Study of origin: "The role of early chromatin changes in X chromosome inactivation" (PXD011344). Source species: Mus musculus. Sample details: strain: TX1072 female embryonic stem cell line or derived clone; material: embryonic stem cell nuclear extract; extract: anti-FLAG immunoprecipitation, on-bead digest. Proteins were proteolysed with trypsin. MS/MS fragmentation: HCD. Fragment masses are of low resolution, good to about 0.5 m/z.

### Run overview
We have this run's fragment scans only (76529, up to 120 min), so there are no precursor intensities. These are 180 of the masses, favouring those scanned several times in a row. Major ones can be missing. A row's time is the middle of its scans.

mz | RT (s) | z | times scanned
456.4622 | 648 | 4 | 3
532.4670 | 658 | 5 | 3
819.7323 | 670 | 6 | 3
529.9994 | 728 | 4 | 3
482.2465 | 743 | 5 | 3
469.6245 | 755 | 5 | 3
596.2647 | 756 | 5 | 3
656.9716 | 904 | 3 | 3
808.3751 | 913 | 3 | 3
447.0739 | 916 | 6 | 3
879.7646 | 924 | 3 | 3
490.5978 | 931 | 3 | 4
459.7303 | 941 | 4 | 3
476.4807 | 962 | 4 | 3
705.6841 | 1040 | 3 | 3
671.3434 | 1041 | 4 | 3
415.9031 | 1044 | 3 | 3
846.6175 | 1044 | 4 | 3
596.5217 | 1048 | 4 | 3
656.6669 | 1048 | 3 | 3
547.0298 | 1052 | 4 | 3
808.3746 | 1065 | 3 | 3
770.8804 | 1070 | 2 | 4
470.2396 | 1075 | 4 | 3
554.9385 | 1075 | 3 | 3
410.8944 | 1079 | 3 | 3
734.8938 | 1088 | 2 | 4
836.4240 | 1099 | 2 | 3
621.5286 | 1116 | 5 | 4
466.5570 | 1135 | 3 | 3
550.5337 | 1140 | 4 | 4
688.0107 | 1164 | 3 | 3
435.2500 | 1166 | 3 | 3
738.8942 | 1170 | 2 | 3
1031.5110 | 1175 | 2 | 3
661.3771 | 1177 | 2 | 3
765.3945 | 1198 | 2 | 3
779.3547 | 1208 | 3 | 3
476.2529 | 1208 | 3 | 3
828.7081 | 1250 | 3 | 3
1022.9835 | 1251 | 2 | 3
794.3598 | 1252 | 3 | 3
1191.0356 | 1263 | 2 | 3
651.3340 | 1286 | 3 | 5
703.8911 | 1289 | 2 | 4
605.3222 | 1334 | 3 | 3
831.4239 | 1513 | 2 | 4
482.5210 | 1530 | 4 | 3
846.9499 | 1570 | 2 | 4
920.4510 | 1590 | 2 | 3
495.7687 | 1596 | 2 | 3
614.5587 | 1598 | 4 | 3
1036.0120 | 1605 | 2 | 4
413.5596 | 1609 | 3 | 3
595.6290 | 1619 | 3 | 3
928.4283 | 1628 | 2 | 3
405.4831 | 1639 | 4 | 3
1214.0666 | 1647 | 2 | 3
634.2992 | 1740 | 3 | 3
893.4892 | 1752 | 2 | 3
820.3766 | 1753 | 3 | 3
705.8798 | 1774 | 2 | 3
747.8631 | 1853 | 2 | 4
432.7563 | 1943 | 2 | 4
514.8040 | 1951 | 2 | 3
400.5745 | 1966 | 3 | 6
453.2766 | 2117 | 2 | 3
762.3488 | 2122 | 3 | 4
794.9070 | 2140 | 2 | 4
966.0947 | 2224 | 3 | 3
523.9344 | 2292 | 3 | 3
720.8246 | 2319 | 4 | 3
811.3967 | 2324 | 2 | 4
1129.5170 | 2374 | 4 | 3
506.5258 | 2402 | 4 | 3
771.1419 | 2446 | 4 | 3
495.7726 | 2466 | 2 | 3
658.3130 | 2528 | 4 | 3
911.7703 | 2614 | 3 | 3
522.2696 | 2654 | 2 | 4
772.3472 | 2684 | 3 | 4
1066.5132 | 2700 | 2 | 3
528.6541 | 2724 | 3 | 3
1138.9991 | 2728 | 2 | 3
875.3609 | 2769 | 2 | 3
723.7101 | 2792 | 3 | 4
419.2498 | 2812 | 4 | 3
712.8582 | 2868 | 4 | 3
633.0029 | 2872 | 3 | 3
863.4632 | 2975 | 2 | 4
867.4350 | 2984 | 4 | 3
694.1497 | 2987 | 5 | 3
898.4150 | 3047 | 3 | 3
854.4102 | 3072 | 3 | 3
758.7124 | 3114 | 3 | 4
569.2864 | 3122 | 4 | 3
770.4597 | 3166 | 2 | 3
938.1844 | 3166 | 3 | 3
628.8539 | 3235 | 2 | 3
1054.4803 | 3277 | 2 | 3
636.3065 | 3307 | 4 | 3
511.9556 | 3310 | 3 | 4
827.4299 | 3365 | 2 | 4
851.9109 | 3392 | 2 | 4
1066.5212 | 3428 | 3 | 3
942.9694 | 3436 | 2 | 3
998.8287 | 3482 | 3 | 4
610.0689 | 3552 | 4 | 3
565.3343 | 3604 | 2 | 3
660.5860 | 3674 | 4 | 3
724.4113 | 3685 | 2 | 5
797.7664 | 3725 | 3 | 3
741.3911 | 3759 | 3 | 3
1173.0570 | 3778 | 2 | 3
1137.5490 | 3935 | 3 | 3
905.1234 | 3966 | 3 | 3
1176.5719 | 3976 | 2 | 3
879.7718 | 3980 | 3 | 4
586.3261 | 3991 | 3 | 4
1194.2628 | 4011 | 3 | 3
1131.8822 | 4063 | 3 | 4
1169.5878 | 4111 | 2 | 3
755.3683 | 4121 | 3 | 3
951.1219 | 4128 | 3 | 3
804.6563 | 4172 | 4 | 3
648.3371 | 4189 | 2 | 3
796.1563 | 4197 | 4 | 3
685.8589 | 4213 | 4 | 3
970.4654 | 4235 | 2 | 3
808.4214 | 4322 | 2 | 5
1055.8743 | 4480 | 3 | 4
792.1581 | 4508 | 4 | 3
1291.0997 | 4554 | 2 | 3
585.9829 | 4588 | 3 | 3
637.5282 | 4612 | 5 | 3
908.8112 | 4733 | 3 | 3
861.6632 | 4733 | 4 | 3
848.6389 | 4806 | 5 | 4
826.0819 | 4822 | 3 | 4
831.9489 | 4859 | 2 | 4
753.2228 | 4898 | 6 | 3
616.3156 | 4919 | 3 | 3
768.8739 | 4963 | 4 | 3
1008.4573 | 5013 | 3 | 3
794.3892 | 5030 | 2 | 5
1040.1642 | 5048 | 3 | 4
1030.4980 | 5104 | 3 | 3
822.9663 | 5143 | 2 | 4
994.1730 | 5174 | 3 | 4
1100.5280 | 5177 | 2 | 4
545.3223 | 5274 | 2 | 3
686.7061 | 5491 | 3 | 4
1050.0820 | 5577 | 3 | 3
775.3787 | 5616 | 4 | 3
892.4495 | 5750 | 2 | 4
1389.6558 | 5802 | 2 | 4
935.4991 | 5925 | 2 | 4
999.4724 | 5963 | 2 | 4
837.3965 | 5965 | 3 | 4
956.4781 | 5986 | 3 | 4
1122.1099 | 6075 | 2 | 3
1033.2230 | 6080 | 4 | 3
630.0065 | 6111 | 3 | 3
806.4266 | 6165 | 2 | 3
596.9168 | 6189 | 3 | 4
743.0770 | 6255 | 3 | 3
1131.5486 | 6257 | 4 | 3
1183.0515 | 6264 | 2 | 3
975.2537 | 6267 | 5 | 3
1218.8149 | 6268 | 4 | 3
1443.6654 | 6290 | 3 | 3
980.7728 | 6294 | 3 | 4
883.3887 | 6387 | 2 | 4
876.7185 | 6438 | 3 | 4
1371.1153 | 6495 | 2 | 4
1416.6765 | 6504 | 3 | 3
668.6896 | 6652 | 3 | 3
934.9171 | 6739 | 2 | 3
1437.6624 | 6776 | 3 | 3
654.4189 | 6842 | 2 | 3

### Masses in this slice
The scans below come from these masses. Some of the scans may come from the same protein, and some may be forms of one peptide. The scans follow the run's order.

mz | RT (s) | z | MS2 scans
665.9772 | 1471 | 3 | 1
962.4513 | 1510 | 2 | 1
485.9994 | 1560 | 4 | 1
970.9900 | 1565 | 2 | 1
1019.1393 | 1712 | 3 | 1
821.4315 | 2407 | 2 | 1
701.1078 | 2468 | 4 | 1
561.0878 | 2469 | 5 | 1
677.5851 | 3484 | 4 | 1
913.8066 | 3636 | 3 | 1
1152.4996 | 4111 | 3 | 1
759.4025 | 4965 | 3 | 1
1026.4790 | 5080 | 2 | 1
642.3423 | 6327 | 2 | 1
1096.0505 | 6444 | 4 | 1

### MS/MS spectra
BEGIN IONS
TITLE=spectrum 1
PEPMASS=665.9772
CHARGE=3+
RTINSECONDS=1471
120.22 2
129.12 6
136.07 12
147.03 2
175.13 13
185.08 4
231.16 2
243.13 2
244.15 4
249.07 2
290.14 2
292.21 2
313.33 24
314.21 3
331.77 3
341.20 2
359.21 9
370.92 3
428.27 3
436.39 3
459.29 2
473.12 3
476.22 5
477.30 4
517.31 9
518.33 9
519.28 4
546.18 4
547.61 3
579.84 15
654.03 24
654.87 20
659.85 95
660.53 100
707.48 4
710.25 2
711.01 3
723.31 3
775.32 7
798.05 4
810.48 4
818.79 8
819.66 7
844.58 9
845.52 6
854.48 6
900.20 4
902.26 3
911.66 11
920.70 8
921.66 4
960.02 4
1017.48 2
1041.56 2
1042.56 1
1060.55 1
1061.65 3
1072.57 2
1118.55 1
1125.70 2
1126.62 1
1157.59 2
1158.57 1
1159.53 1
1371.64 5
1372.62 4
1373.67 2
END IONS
Interpreted peaks:
136.07 Imm-Y
175.13 y1
292.21 b2
313.33 y4++ or y2-H2O
370.92 y5++
476.22 y3-H2O
517.31 y12+++
654.03 y10++
659.85 p-H2O+++
710.25 y11++
723.31 y5-NH3
854.48 y6-NH3
911.66 b14++
1371.64 b11
1372.62 b11 isotope
Peptide call: YQREIQGSYMDMYRR
Confidence: firm
From: NEDD4-binding protein 3 (N4bp3, Q8C7U1)

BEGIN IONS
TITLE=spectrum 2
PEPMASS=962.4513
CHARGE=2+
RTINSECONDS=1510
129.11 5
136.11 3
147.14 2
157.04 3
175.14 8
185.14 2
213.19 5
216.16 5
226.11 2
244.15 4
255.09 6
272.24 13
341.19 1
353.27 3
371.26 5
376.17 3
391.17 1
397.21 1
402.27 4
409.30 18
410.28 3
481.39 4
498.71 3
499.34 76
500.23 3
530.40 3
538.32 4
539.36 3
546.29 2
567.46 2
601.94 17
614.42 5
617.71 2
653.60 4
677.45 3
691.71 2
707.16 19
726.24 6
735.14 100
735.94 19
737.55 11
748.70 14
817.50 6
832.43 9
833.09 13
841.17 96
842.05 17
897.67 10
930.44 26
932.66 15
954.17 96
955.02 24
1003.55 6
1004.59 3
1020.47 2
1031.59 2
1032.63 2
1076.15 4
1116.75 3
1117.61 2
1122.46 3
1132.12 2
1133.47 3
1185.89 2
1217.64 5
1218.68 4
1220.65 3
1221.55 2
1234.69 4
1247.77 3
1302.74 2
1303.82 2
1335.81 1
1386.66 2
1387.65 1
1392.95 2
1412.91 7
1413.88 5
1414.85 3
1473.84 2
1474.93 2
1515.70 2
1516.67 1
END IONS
Interpreted peaks:
136.11 Imm-Y
175.14 y1
216.16 a2
226.11 b2-H2O
244.15 b2
272.24 y2
341.19 b3
409.30 y3
410.28 y3 isotope
538.32 y4
567.46 y8++
653.60 y10++
677.45 y5-NH3
735.14 y11++
841.17 y13++
1003.55 y7-NH3
1004.59 y7-NH3 isotope
1020.47 y7
1116.75 y8-NH3
1117.61 y8-NH3 isotope
1217.64 y9-NH3
1218.68 y9-NH3 isotope
1234.69 y9
1386.66 b11
1387.65 b11 isotope
1515.70 b12
1516.67 b12 isotope
Peptide call: NEPDYATLYYREHPR
Confidence: firm
From: NEDD4-binding protein 3 (N4bp3, Q8C7U1)

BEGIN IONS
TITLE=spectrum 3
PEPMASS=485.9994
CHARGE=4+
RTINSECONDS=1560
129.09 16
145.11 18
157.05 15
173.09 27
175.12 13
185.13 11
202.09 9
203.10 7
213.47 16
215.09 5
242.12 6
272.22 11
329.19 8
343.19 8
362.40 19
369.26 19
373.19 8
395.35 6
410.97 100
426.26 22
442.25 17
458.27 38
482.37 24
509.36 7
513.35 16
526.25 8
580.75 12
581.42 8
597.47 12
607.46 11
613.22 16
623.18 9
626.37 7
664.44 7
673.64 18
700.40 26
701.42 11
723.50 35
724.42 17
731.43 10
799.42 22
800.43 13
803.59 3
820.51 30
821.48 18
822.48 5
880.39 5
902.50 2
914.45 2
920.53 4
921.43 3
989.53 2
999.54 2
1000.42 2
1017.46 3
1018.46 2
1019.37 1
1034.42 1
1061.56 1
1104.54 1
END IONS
Interpreted peaks:
157.05 y1-H2O
175.12 y1
185.13 b2-NH3
202.09 b2
242.12 b3-NH3
272.22 y2
329.19 y3
362.40 y7++
410.97 y8++
426.26 y4
442.25 b5-NH3
513.35 y5
580.75 y17+++
623.18 y12++
626.37 y6
664.44 y13-H2O++
673.64 y13++
723.50 y7
724.42 y7 isotope
820.51 y8
821.48 y8 isotope
Peptide call: SNGSLHTLACHPPLSPGPR
Confidence: firm
From: NEDD4-binding protein 3 (N4bp3, Q8C7U1)

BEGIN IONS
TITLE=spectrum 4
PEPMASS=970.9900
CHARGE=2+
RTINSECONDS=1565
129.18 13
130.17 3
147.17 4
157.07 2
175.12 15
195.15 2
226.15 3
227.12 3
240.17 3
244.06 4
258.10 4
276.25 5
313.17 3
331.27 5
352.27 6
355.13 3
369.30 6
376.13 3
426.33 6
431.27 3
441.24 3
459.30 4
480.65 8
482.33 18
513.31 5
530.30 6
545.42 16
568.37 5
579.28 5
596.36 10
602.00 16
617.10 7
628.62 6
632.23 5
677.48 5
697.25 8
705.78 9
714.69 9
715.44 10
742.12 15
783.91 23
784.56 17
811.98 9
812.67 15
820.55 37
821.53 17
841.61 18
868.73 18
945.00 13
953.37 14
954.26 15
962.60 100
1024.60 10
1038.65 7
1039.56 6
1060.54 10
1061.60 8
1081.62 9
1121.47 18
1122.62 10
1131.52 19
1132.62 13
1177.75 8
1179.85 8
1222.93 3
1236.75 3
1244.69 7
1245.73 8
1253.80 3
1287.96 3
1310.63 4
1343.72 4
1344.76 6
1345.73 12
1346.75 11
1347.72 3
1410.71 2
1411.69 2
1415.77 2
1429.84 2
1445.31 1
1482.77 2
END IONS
Same neutral mass as scan 3, at another charge and at about the same time. Recurring here: that scan's y1, y4, y5 and y8.
Interpreted peaks:
157.07 y1-H2O
175.12 y1
426.33 y4
431.27 a5
441.24 b5-H2O
459.30 b5
513.31 y5
568.37 a6
579.28 b6-NH3
596.36 b6
697.25 b7
742.12 y14++
820.55 y8
821.53 y8 isotope
1060.54 y10
1061.60 y10 isotope
1121.47 b11
1122.62 b11 isotope
1131.52 y11
1132.62 y11 isotope
1244.69 y12
1345.73 y13
1346.75 y13 isotope
1410.71 b14-H2O
1411.69 b14-NH3
1482.77 y14
Peptide call: SNGSLHTLACHPPLSPGPR
Confidence: firm
From: NEDD4-binding protein 3 (N4bp3, Q8C7U1)

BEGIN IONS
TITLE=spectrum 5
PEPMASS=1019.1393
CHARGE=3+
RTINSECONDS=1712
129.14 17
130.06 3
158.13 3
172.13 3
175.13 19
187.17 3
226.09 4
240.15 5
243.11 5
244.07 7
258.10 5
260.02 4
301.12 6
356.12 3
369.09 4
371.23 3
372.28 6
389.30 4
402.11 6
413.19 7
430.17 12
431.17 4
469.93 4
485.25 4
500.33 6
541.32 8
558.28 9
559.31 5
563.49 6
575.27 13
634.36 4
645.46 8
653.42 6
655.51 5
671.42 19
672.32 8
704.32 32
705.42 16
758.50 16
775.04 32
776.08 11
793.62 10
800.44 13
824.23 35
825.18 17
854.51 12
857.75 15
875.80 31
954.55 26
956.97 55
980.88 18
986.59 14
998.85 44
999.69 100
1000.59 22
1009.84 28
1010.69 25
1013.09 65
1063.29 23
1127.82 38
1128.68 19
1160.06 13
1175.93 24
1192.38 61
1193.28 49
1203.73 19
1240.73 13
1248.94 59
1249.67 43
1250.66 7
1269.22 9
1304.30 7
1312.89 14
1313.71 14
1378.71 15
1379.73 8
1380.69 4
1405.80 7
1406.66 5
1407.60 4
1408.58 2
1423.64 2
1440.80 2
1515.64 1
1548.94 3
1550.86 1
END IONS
Interpreted peaks:
158.13 y1-NH3
175.13 y1
187.17 b2
301.12 b3
413.19 b4-NH3
430.17 b4
431.17 b4 isotope
541.32 b5-NH3
558.28 b5
575.27 y5
653.42 b6-H2O
671.42 b6
672.32 b6 isotope
704.32 y6
705.42 y6 isotope
793.62 y14++
800.44 b7
857.75 y15++
875.80 y23+++
998.85 y18++
1063.29 y19++
1127.82 y20++
1175.93 b21++
1192.38 y21++
1248.94 y22++
1312.89 y23++
Peptide call: ADNEKLEEQPGEQAPRELAEDEPSTDR picked at isotope +2
Confidence: fair
Other candidates: ADNEKLEEQPGEQ(deam)APRELAEDEPSTDR picked at isotope +1, speculative; ADNEKLEEQ(deam)PGEQAPRELAEDEPSTDR picked at isotope +1, speculative
From: Hepatoma-derived growth factor-related protein 2 (Hdgfl2, Q3UMU9)

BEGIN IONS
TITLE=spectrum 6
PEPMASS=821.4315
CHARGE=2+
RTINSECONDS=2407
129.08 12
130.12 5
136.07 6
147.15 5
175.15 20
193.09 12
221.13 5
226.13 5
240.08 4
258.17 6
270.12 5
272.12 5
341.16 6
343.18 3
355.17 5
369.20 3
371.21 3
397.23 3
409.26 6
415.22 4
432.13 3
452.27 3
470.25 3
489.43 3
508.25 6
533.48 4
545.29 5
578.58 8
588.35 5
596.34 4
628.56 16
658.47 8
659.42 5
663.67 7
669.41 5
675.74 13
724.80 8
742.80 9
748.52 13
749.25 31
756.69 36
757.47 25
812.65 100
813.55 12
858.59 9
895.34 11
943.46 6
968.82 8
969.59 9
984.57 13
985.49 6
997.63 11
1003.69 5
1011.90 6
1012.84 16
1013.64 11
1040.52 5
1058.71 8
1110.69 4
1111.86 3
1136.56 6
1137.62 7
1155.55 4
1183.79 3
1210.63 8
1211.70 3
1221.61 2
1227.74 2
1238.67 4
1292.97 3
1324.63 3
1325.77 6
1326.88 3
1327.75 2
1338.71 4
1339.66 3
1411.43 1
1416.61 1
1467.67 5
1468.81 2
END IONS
Interpreted peaks:
175.15 y1
240.08 b3-H2O
258.17 b3
369.20 b4-H2O
415.22 y3-NH3
545.29 y4
628.56 y10++ or b6
658.47 y5
756.69 y13++
812.65 p-H2O++
858.59 y7
984.57 b9
985.49 b9 isotope
997.63 y8-NH3
1110.69 y9-NH3
1111.86 y9-NH3 isotope
1210.63 b11
1211.70 b11 isotope
1238.67 y10-NH3
1338.71 b12
1339.66 b12 isotope
1467.67 b13
1468.81 b13 isotope
Peptide call: EGAEQLRAELLQER
Confidence: firm
From: NEDD4-binding protein 3 (N4bp3, Q8C7U1)

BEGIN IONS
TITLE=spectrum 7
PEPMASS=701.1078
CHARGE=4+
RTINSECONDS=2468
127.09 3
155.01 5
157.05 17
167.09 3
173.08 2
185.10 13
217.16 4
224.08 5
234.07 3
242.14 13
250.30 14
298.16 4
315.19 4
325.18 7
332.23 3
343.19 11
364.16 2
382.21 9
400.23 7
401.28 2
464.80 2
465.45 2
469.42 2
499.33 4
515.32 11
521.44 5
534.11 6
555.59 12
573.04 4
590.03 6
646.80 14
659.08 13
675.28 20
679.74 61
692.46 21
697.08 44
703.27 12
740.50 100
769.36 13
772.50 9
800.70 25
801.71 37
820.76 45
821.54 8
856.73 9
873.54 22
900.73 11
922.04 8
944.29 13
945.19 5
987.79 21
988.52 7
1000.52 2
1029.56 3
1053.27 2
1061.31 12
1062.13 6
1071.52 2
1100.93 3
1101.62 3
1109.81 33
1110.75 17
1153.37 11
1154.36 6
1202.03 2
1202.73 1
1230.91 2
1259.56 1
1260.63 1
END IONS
Interpreted peaks:
157.05 a2 or y1-H2O
167.09 b2-H2O
185.10 b2
224.08 b3-H2O
242.14 b3
250.30 y4++
315.19 a4
343.19 y3 or b4
364.16 y6++
382.21 b5-H2O
400.23 b5
401.28 b5 isotope
499.33 y4
515.32 y14+++
521.44 y10++
534.11 y15+++
590.03 y11++
646.80 y12++
659.08 y19+++
692.46 b22+++
703.27 y13++
740.50 y21+++
769.36 y22+++
800.70 y15++
801.71 y23+++
820.76 y24+++ or b25+++
856.73 y16++
873.54 y26+++
900.73 y17++
944.29 y18++
987.79 y19++
1061.31 y20++
1109.81 y21++
1153.37 y22++
1259.56 b14
1260.63 b14 isotope
Peptide call: SPGTGPSPFSSSLGHINHLGGSLDRAPR
Confidence: firm
From: NEDD4-binding protein 3 (N4bp3, Q8C7U1)

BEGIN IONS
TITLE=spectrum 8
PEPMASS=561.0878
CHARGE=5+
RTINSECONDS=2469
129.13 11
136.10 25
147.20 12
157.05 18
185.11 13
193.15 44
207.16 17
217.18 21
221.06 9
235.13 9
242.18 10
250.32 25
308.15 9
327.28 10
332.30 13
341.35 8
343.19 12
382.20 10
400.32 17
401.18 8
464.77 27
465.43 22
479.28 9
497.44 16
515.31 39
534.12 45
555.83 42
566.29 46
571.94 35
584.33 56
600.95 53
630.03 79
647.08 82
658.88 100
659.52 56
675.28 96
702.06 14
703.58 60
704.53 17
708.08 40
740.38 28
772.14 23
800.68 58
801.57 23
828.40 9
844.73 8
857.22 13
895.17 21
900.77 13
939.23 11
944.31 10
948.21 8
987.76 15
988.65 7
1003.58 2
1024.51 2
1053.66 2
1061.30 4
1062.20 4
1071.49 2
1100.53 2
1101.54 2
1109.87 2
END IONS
The same neutral mass as scan 7, in a different charge state and at about the same time. Shared peaks include scan 7's y15+++, y16++, y17++, y18++, y19++, y19+++, y20++ and y21+++.
Interpreted peaks:
157.05 a2 or y1-H2O
185.11 b2
242.18 b3
250.32 y4++
341.35 b8++
343.19 y3 or b4
382.20 b5-H2O
400.32 b5
464.77 y9++
479.28 b6-H2O
515.31 y14+++
534.12 y15+++
566.29 b7-H2O
571.94 y16+++
584.33 b7
600.95 y17+++
630.03 y18+++ or b14++
647.08 y12++
658.88 y19+++
703.58 y13++
708.08 y20+++
740.38 y21+++
772.14 y14++
800.68 y15++
828.40 b9
857.22 y16++
900.77 y17++
944.31 y18++
987.76 y19++
1024.51 y10-NH3
1061.30 y20++
1071.49 b12-H2O
Peptide call: SPGTGPSPFSSSLGHINHLGGSLDRAPR
Confidence: firm
From: NEDD4-binding protein 3 (N4bp3, Q8C7U1)

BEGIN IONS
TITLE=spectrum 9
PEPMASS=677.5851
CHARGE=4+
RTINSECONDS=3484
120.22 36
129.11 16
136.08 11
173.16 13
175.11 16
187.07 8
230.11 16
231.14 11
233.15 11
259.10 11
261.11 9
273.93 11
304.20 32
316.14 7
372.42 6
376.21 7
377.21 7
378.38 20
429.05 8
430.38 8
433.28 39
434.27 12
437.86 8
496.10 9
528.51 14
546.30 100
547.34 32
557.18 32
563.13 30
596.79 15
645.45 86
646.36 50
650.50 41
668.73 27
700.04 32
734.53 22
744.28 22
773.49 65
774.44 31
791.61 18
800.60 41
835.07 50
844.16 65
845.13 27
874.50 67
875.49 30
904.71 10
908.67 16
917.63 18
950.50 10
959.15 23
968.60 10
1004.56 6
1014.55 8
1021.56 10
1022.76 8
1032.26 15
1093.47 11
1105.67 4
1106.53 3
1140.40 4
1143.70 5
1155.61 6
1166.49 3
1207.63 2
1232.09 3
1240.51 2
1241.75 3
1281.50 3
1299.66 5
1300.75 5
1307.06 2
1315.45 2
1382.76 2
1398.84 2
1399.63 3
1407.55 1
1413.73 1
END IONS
Interpreted peaks:
120.22 Imm-F
175.11 y1
259.10 b2
273.93 y4++
304.20 y2
372.42 b3
433.28 y3
434.27 y3 isotope
437.86 y7++
496.10 b13+++
546.30 y4
547.34 y4 isotope
563.13 b15+++
645.45 y5
650.50 b11++
700.04 b12++
734.53 b13-H2O++
773.49 y6
774.44 y6 isotope
791.61 b14-H2O++
800.60 b14++
835.07 b15-H2O++
844.16 b15++
874.50 y7
875.49 y7 isotope
908.67 b16-H2O++
917.63 b16++
959.15 b17-H2O++
1004.56 y8-NH3
1021.56 y8
1022.76 y8 isotope
1032.26 b18++
1299.66 b11
1300.75 b11 isotope
1398.84 b12
Peptide call: EELKRDLGDQDVSNSFTQVLEER
Confidence: firm
From: NEDD4-binding protein 3 (N4bp3, Q8C7U1)

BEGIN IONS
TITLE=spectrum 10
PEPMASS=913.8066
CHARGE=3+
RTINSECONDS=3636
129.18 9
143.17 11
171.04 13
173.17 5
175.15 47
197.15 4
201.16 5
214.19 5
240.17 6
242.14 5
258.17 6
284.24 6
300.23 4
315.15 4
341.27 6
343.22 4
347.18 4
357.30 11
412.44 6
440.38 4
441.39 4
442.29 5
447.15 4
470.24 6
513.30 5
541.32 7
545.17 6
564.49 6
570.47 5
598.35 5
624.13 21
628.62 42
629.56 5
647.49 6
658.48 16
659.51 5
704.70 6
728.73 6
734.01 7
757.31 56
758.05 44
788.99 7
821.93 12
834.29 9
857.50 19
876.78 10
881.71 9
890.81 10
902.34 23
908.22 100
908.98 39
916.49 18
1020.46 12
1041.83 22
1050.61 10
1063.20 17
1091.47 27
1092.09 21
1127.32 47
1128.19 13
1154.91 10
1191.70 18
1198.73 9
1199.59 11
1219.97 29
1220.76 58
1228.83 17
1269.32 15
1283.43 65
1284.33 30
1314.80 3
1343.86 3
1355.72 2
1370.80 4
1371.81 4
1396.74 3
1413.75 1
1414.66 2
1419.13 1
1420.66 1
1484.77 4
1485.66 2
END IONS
Against scan 6, this peptide measures about 1097.55 Da heavier. Recurring here: that scan's y1, y4 and y5. Moved by the same mass: that scan's b3 to 1355.72 (b15 here).
Interpreted peaks:
171.04 b2
175.15 y1
284.24 b3
341.27 b4
470.24 b5
541.32 b6
545.17 y4
564.49 y9++
598.35 b7
658.48 y5
659.51 y5 isotope
757.31 y13++ or y21+++
890.81 y15-H2O++ or y15-NH3++
1041.83 b21++
1091.47 y20-NH3++ or y20-H2O++
1127.32 y9
1128.19 y9 isotope
1154.91 b23++
1228.83 y23++
1283.43 b25++
1355.72 b15
1484.77 b16
1485.66 b16 isotope
Peptide call: GLLGEAGGSEAREGAEQLRAELLQER
Confidence: firm
From: NEDD4-binding protein 3 (N4bp3, Q8C7U1)

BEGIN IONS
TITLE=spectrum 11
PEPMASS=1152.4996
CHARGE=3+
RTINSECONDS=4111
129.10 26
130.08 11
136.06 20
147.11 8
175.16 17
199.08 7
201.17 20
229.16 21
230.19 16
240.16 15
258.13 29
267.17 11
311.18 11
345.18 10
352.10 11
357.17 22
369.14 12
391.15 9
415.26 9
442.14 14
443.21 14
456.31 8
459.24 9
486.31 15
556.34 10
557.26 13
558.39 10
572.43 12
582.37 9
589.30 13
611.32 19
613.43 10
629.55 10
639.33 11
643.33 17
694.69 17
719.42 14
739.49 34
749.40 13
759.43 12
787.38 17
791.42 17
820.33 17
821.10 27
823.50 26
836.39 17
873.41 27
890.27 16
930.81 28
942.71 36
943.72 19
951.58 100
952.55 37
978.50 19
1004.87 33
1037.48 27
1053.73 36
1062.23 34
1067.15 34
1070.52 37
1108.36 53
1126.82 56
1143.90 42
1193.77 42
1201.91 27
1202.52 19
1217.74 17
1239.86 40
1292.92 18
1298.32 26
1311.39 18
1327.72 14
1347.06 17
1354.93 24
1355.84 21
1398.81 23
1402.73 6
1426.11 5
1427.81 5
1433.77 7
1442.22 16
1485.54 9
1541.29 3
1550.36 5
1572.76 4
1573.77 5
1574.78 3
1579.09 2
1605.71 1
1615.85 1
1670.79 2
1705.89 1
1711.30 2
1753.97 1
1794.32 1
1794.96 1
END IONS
Interpreted peaks: no assignments
Peptide call: no reliable match

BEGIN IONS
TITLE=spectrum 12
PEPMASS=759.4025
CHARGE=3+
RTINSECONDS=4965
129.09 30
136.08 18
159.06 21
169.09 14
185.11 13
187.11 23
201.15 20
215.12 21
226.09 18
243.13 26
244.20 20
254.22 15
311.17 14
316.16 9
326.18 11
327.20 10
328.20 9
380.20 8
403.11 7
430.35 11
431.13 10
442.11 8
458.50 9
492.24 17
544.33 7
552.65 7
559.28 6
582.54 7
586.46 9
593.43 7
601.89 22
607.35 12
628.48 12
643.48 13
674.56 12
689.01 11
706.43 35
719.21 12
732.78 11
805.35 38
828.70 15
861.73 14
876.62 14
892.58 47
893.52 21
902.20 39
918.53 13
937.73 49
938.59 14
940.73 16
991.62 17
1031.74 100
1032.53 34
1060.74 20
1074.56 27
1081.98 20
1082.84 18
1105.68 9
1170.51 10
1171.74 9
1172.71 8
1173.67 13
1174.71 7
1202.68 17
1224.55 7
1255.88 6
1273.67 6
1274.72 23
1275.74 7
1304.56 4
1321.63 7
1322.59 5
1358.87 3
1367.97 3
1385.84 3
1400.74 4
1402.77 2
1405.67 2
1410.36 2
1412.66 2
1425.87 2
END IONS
Interpreted peaks:
187.11 a2
215.12 b2
254.22 b3-H2O
403.11 b4
492.24 y4
544.33 y10-H2O++
552.65 y15+++
586.46 b11++
601.89 y11++ or y16+++
607.35 y5
643.48 b12++ or y12-H2O++
706.43 y6
805.35 y7
828.70 y15++
876.62 b8
892.58 y8
893.52 y8 isotope
902.20 y16++
937.73 y17++
940.73 b18-H2O++
991.62 y9
1031.74 y19++
1074.56 b10
1081.98 y20++
1105.68 y10
1202.68 y11
1400.74 y13
Peptide call: LTGMAFRVPTPNVSVVDLTCR
Confidence: firm
From: Glyceraldehyde-3-phosphate dehydrogenase (Gapdh, P16858) (or a close relative)

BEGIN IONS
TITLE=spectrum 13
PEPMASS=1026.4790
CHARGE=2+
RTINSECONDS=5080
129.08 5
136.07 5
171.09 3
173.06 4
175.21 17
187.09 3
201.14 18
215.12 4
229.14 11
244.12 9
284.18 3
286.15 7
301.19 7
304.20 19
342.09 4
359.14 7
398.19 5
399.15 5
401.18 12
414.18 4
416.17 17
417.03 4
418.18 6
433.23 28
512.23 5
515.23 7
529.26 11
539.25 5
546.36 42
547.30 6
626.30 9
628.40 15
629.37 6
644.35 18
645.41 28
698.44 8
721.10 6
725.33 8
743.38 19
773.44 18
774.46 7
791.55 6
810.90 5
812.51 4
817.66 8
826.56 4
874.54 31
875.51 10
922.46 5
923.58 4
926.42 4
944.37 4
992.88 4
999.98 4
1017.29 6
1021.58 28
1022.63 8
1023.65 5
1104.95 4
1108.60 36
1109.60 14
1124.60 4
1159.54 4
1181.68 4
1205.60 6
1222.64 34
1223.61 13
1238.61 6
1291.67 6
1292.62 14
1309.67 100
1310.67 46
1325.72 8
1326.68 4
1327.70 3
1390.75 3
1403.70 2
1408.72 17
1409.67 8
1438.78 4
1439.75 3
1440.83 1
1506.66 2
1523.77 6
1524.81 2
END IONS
Compared with scan 9, the neutral mass is about 655.37 Da lighter. Shared peaks include scan 9's y1, y2, y3, y4, y5, y6, y7 and y8. Moved by the same mass: scan 9's b11 to 644.35 (b6 here), b12 to 743.38 (b7 here).
Interpreted peaks:
175.21 y1
201.14 a2
229.14 b2
304.20 y2
401.18 b4
416.17 y3-NH3
417.03 y3-NH3 isotope
433.23 y3
512.23 b5-NH3
529.26 b5
546.36 y4
547.30 y4 isotope
626.30 b6-H2O
628.40 y5-NH3
629.37 y5-NH3 isotope
644.35 b6
645.41 y5
725.33 b7-H2O
743.38 b7
773.44 y6
774.46 y6 isotope
812.51 b8-H2O
826.56 y14++
874.54 y7
875.51 y7 isotope
926.42 b9-H2O
944.37 b9
1021.58 y8
1022.63 y8 isotope
1108.60 y9
1109.60 y9 isotope
1205.60 y10-NH3
1222.64 y10
1223.61 y10 isotope
1291.67 y11-H2O
1292.62 y11-NH3
1309.67 y11
1310.67 y11 isotope
1408.72 y12
1409.67 y12 isotope
1506.66 b14
1523.77 y13
1524.81 y13 isotope
Peptide call: DLGDQDVSNSFTQVLEER
Confidence: firm
From: NEDD4-binding protein 3 (N4bp3, Q8C7U1)

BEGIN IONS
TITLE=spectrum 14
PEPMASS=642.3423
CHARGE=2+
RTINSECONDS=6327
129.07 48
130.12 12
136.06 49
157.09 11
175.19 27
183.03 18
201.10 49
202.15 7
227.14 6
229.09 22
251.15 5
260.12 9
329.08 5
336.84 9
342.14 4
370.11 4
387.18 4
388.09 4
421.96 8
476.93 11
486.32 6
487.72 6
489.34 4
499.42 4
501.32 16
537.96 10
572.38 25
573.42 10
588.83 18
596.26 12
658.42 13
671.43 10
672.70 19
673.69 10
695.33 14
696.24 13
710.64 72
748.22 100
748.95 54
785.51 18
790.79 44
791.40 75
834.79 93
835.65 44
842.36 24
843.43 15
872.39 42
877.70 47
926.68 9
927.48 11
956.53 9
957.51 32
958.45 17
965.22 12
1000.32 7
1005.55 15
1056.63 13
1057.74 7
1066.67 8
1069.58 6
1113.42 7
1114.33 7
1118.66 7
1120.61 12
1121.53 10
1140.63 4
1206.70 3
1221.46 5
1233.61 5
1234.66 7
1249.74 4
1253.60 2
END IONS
Interpreted peaks: no assignments
Peptide call: no confident match

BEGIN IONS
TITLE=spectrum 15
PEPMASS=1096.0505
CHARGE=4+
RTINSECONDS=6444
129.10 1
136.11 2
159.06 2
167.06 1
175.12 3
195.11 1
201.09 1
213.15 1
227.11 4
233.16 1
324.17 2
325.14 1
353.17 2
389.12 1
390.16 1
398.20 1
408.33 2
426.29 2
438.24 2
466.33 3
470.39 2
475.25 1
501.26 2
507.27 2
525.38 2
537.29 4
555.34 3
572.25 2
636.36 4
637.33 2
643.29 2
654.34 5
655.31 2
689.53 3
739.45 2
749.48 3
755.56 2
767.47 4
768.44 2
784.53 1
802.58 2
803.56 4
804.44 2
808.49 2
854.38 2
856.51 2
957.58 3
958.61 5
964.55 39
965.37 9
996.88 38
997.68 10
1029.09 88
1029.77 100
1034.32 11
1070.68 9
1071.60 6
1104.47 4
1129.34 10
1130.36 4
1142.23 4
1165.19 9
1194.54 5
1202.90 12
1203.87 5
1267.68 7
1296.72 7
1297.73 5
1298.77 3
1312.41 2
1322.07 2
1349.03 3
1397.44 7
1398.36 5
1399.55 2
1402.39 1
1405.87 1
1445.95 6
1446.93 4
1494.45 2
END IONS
Interpreted peaks:
175.12 y1
466.33 b5-H2O
537.29 b6-H2O
555.34 b6
636.36 b7-H2O
637.33 b7-H2O isotope
654.34 b7
655.31 b7 isotope
749.48 b8-H2O
755.56 y13++
767.47 b8
768.44 b8 isotope
957.58 b10
964.55 y25+++
996.88 y26+++
1029.09 y27+++
1034.32 y18++
1070.68 b11
1071.60 b11 isotope
1104.47 y29+++
1129.34 y20++
1202.90 y21++
1296.72 b13
1297.73 b13 isotope
1349.03 y23++
1397.44 y24++
1445.95 y25++
1494.45 y26++
Peptide call: ESGPLAVLSCLPEPPPPYEFSCPTTEEVAVLPEAREELKR picked at isotope +1
Confidence: good
From: NEDD4-binding protein 3 (N4bp3, Q8C7U1)

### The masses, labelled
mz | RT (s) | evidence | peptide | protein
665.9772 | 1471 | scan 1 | YQREIQGSYMDMYRR | N4bp3
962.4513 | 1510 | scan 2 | NEPDYATLYYREHPR | N4bp3
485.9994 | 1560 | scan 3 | SNGSLHTLACHPPLSPGPR | N4bp3
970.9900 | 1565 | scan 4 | SNGSLHTLACHPPLSPGPR | N4bp3
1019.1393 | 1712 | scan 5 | ADNEKLEEQPGEQAPRELAEDEPSTDR picked at isotope +2 (uncertain) | Hdgfl2
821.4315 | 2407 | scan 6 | EGAEQLRAELLQER | N4bp3
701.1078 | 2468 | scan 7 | SPGTGPSPFSSSLGHINHLGGSLDRAPR | N4bp3
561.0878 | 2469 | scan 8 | SPGTGPSPFSSSLGHINHLGGSLDRAPR | N4bp3
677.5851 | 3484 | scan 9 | EELKRDLGDQDVSNSFTQVLEER | N4bp3
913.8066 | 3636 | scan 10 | GLLGEAGGSEAREGAEQLRAELLQER | N4bp3
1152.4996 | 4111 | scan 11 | unknown | -
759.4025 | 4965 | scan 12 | LTGMAFRVPTPNVSVVDLTCR | Gapdh (or a close relative)
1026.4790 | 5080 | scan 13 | DLGDQDVSNSFTQVLEER | N4bp3
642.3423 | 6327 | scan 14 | unknown | -
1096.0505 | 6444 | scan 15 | ESGPLAVLSCLPEPPPPYEFSCPTTEEVAVLPEAREELKR picked at isotope +1 | N4bp3

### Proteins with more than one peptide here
- Scans 1, 2, 3, 4, 6, 7, 8, 9, 10, 13 and 15: 9 peptides of NEDD4-binding protein 3 (N4bp3, Q8C7U1). These scans cover residues 75-89, 141-159, 194-221, 225-282, 444-469 and 496-510 of its 537 residues.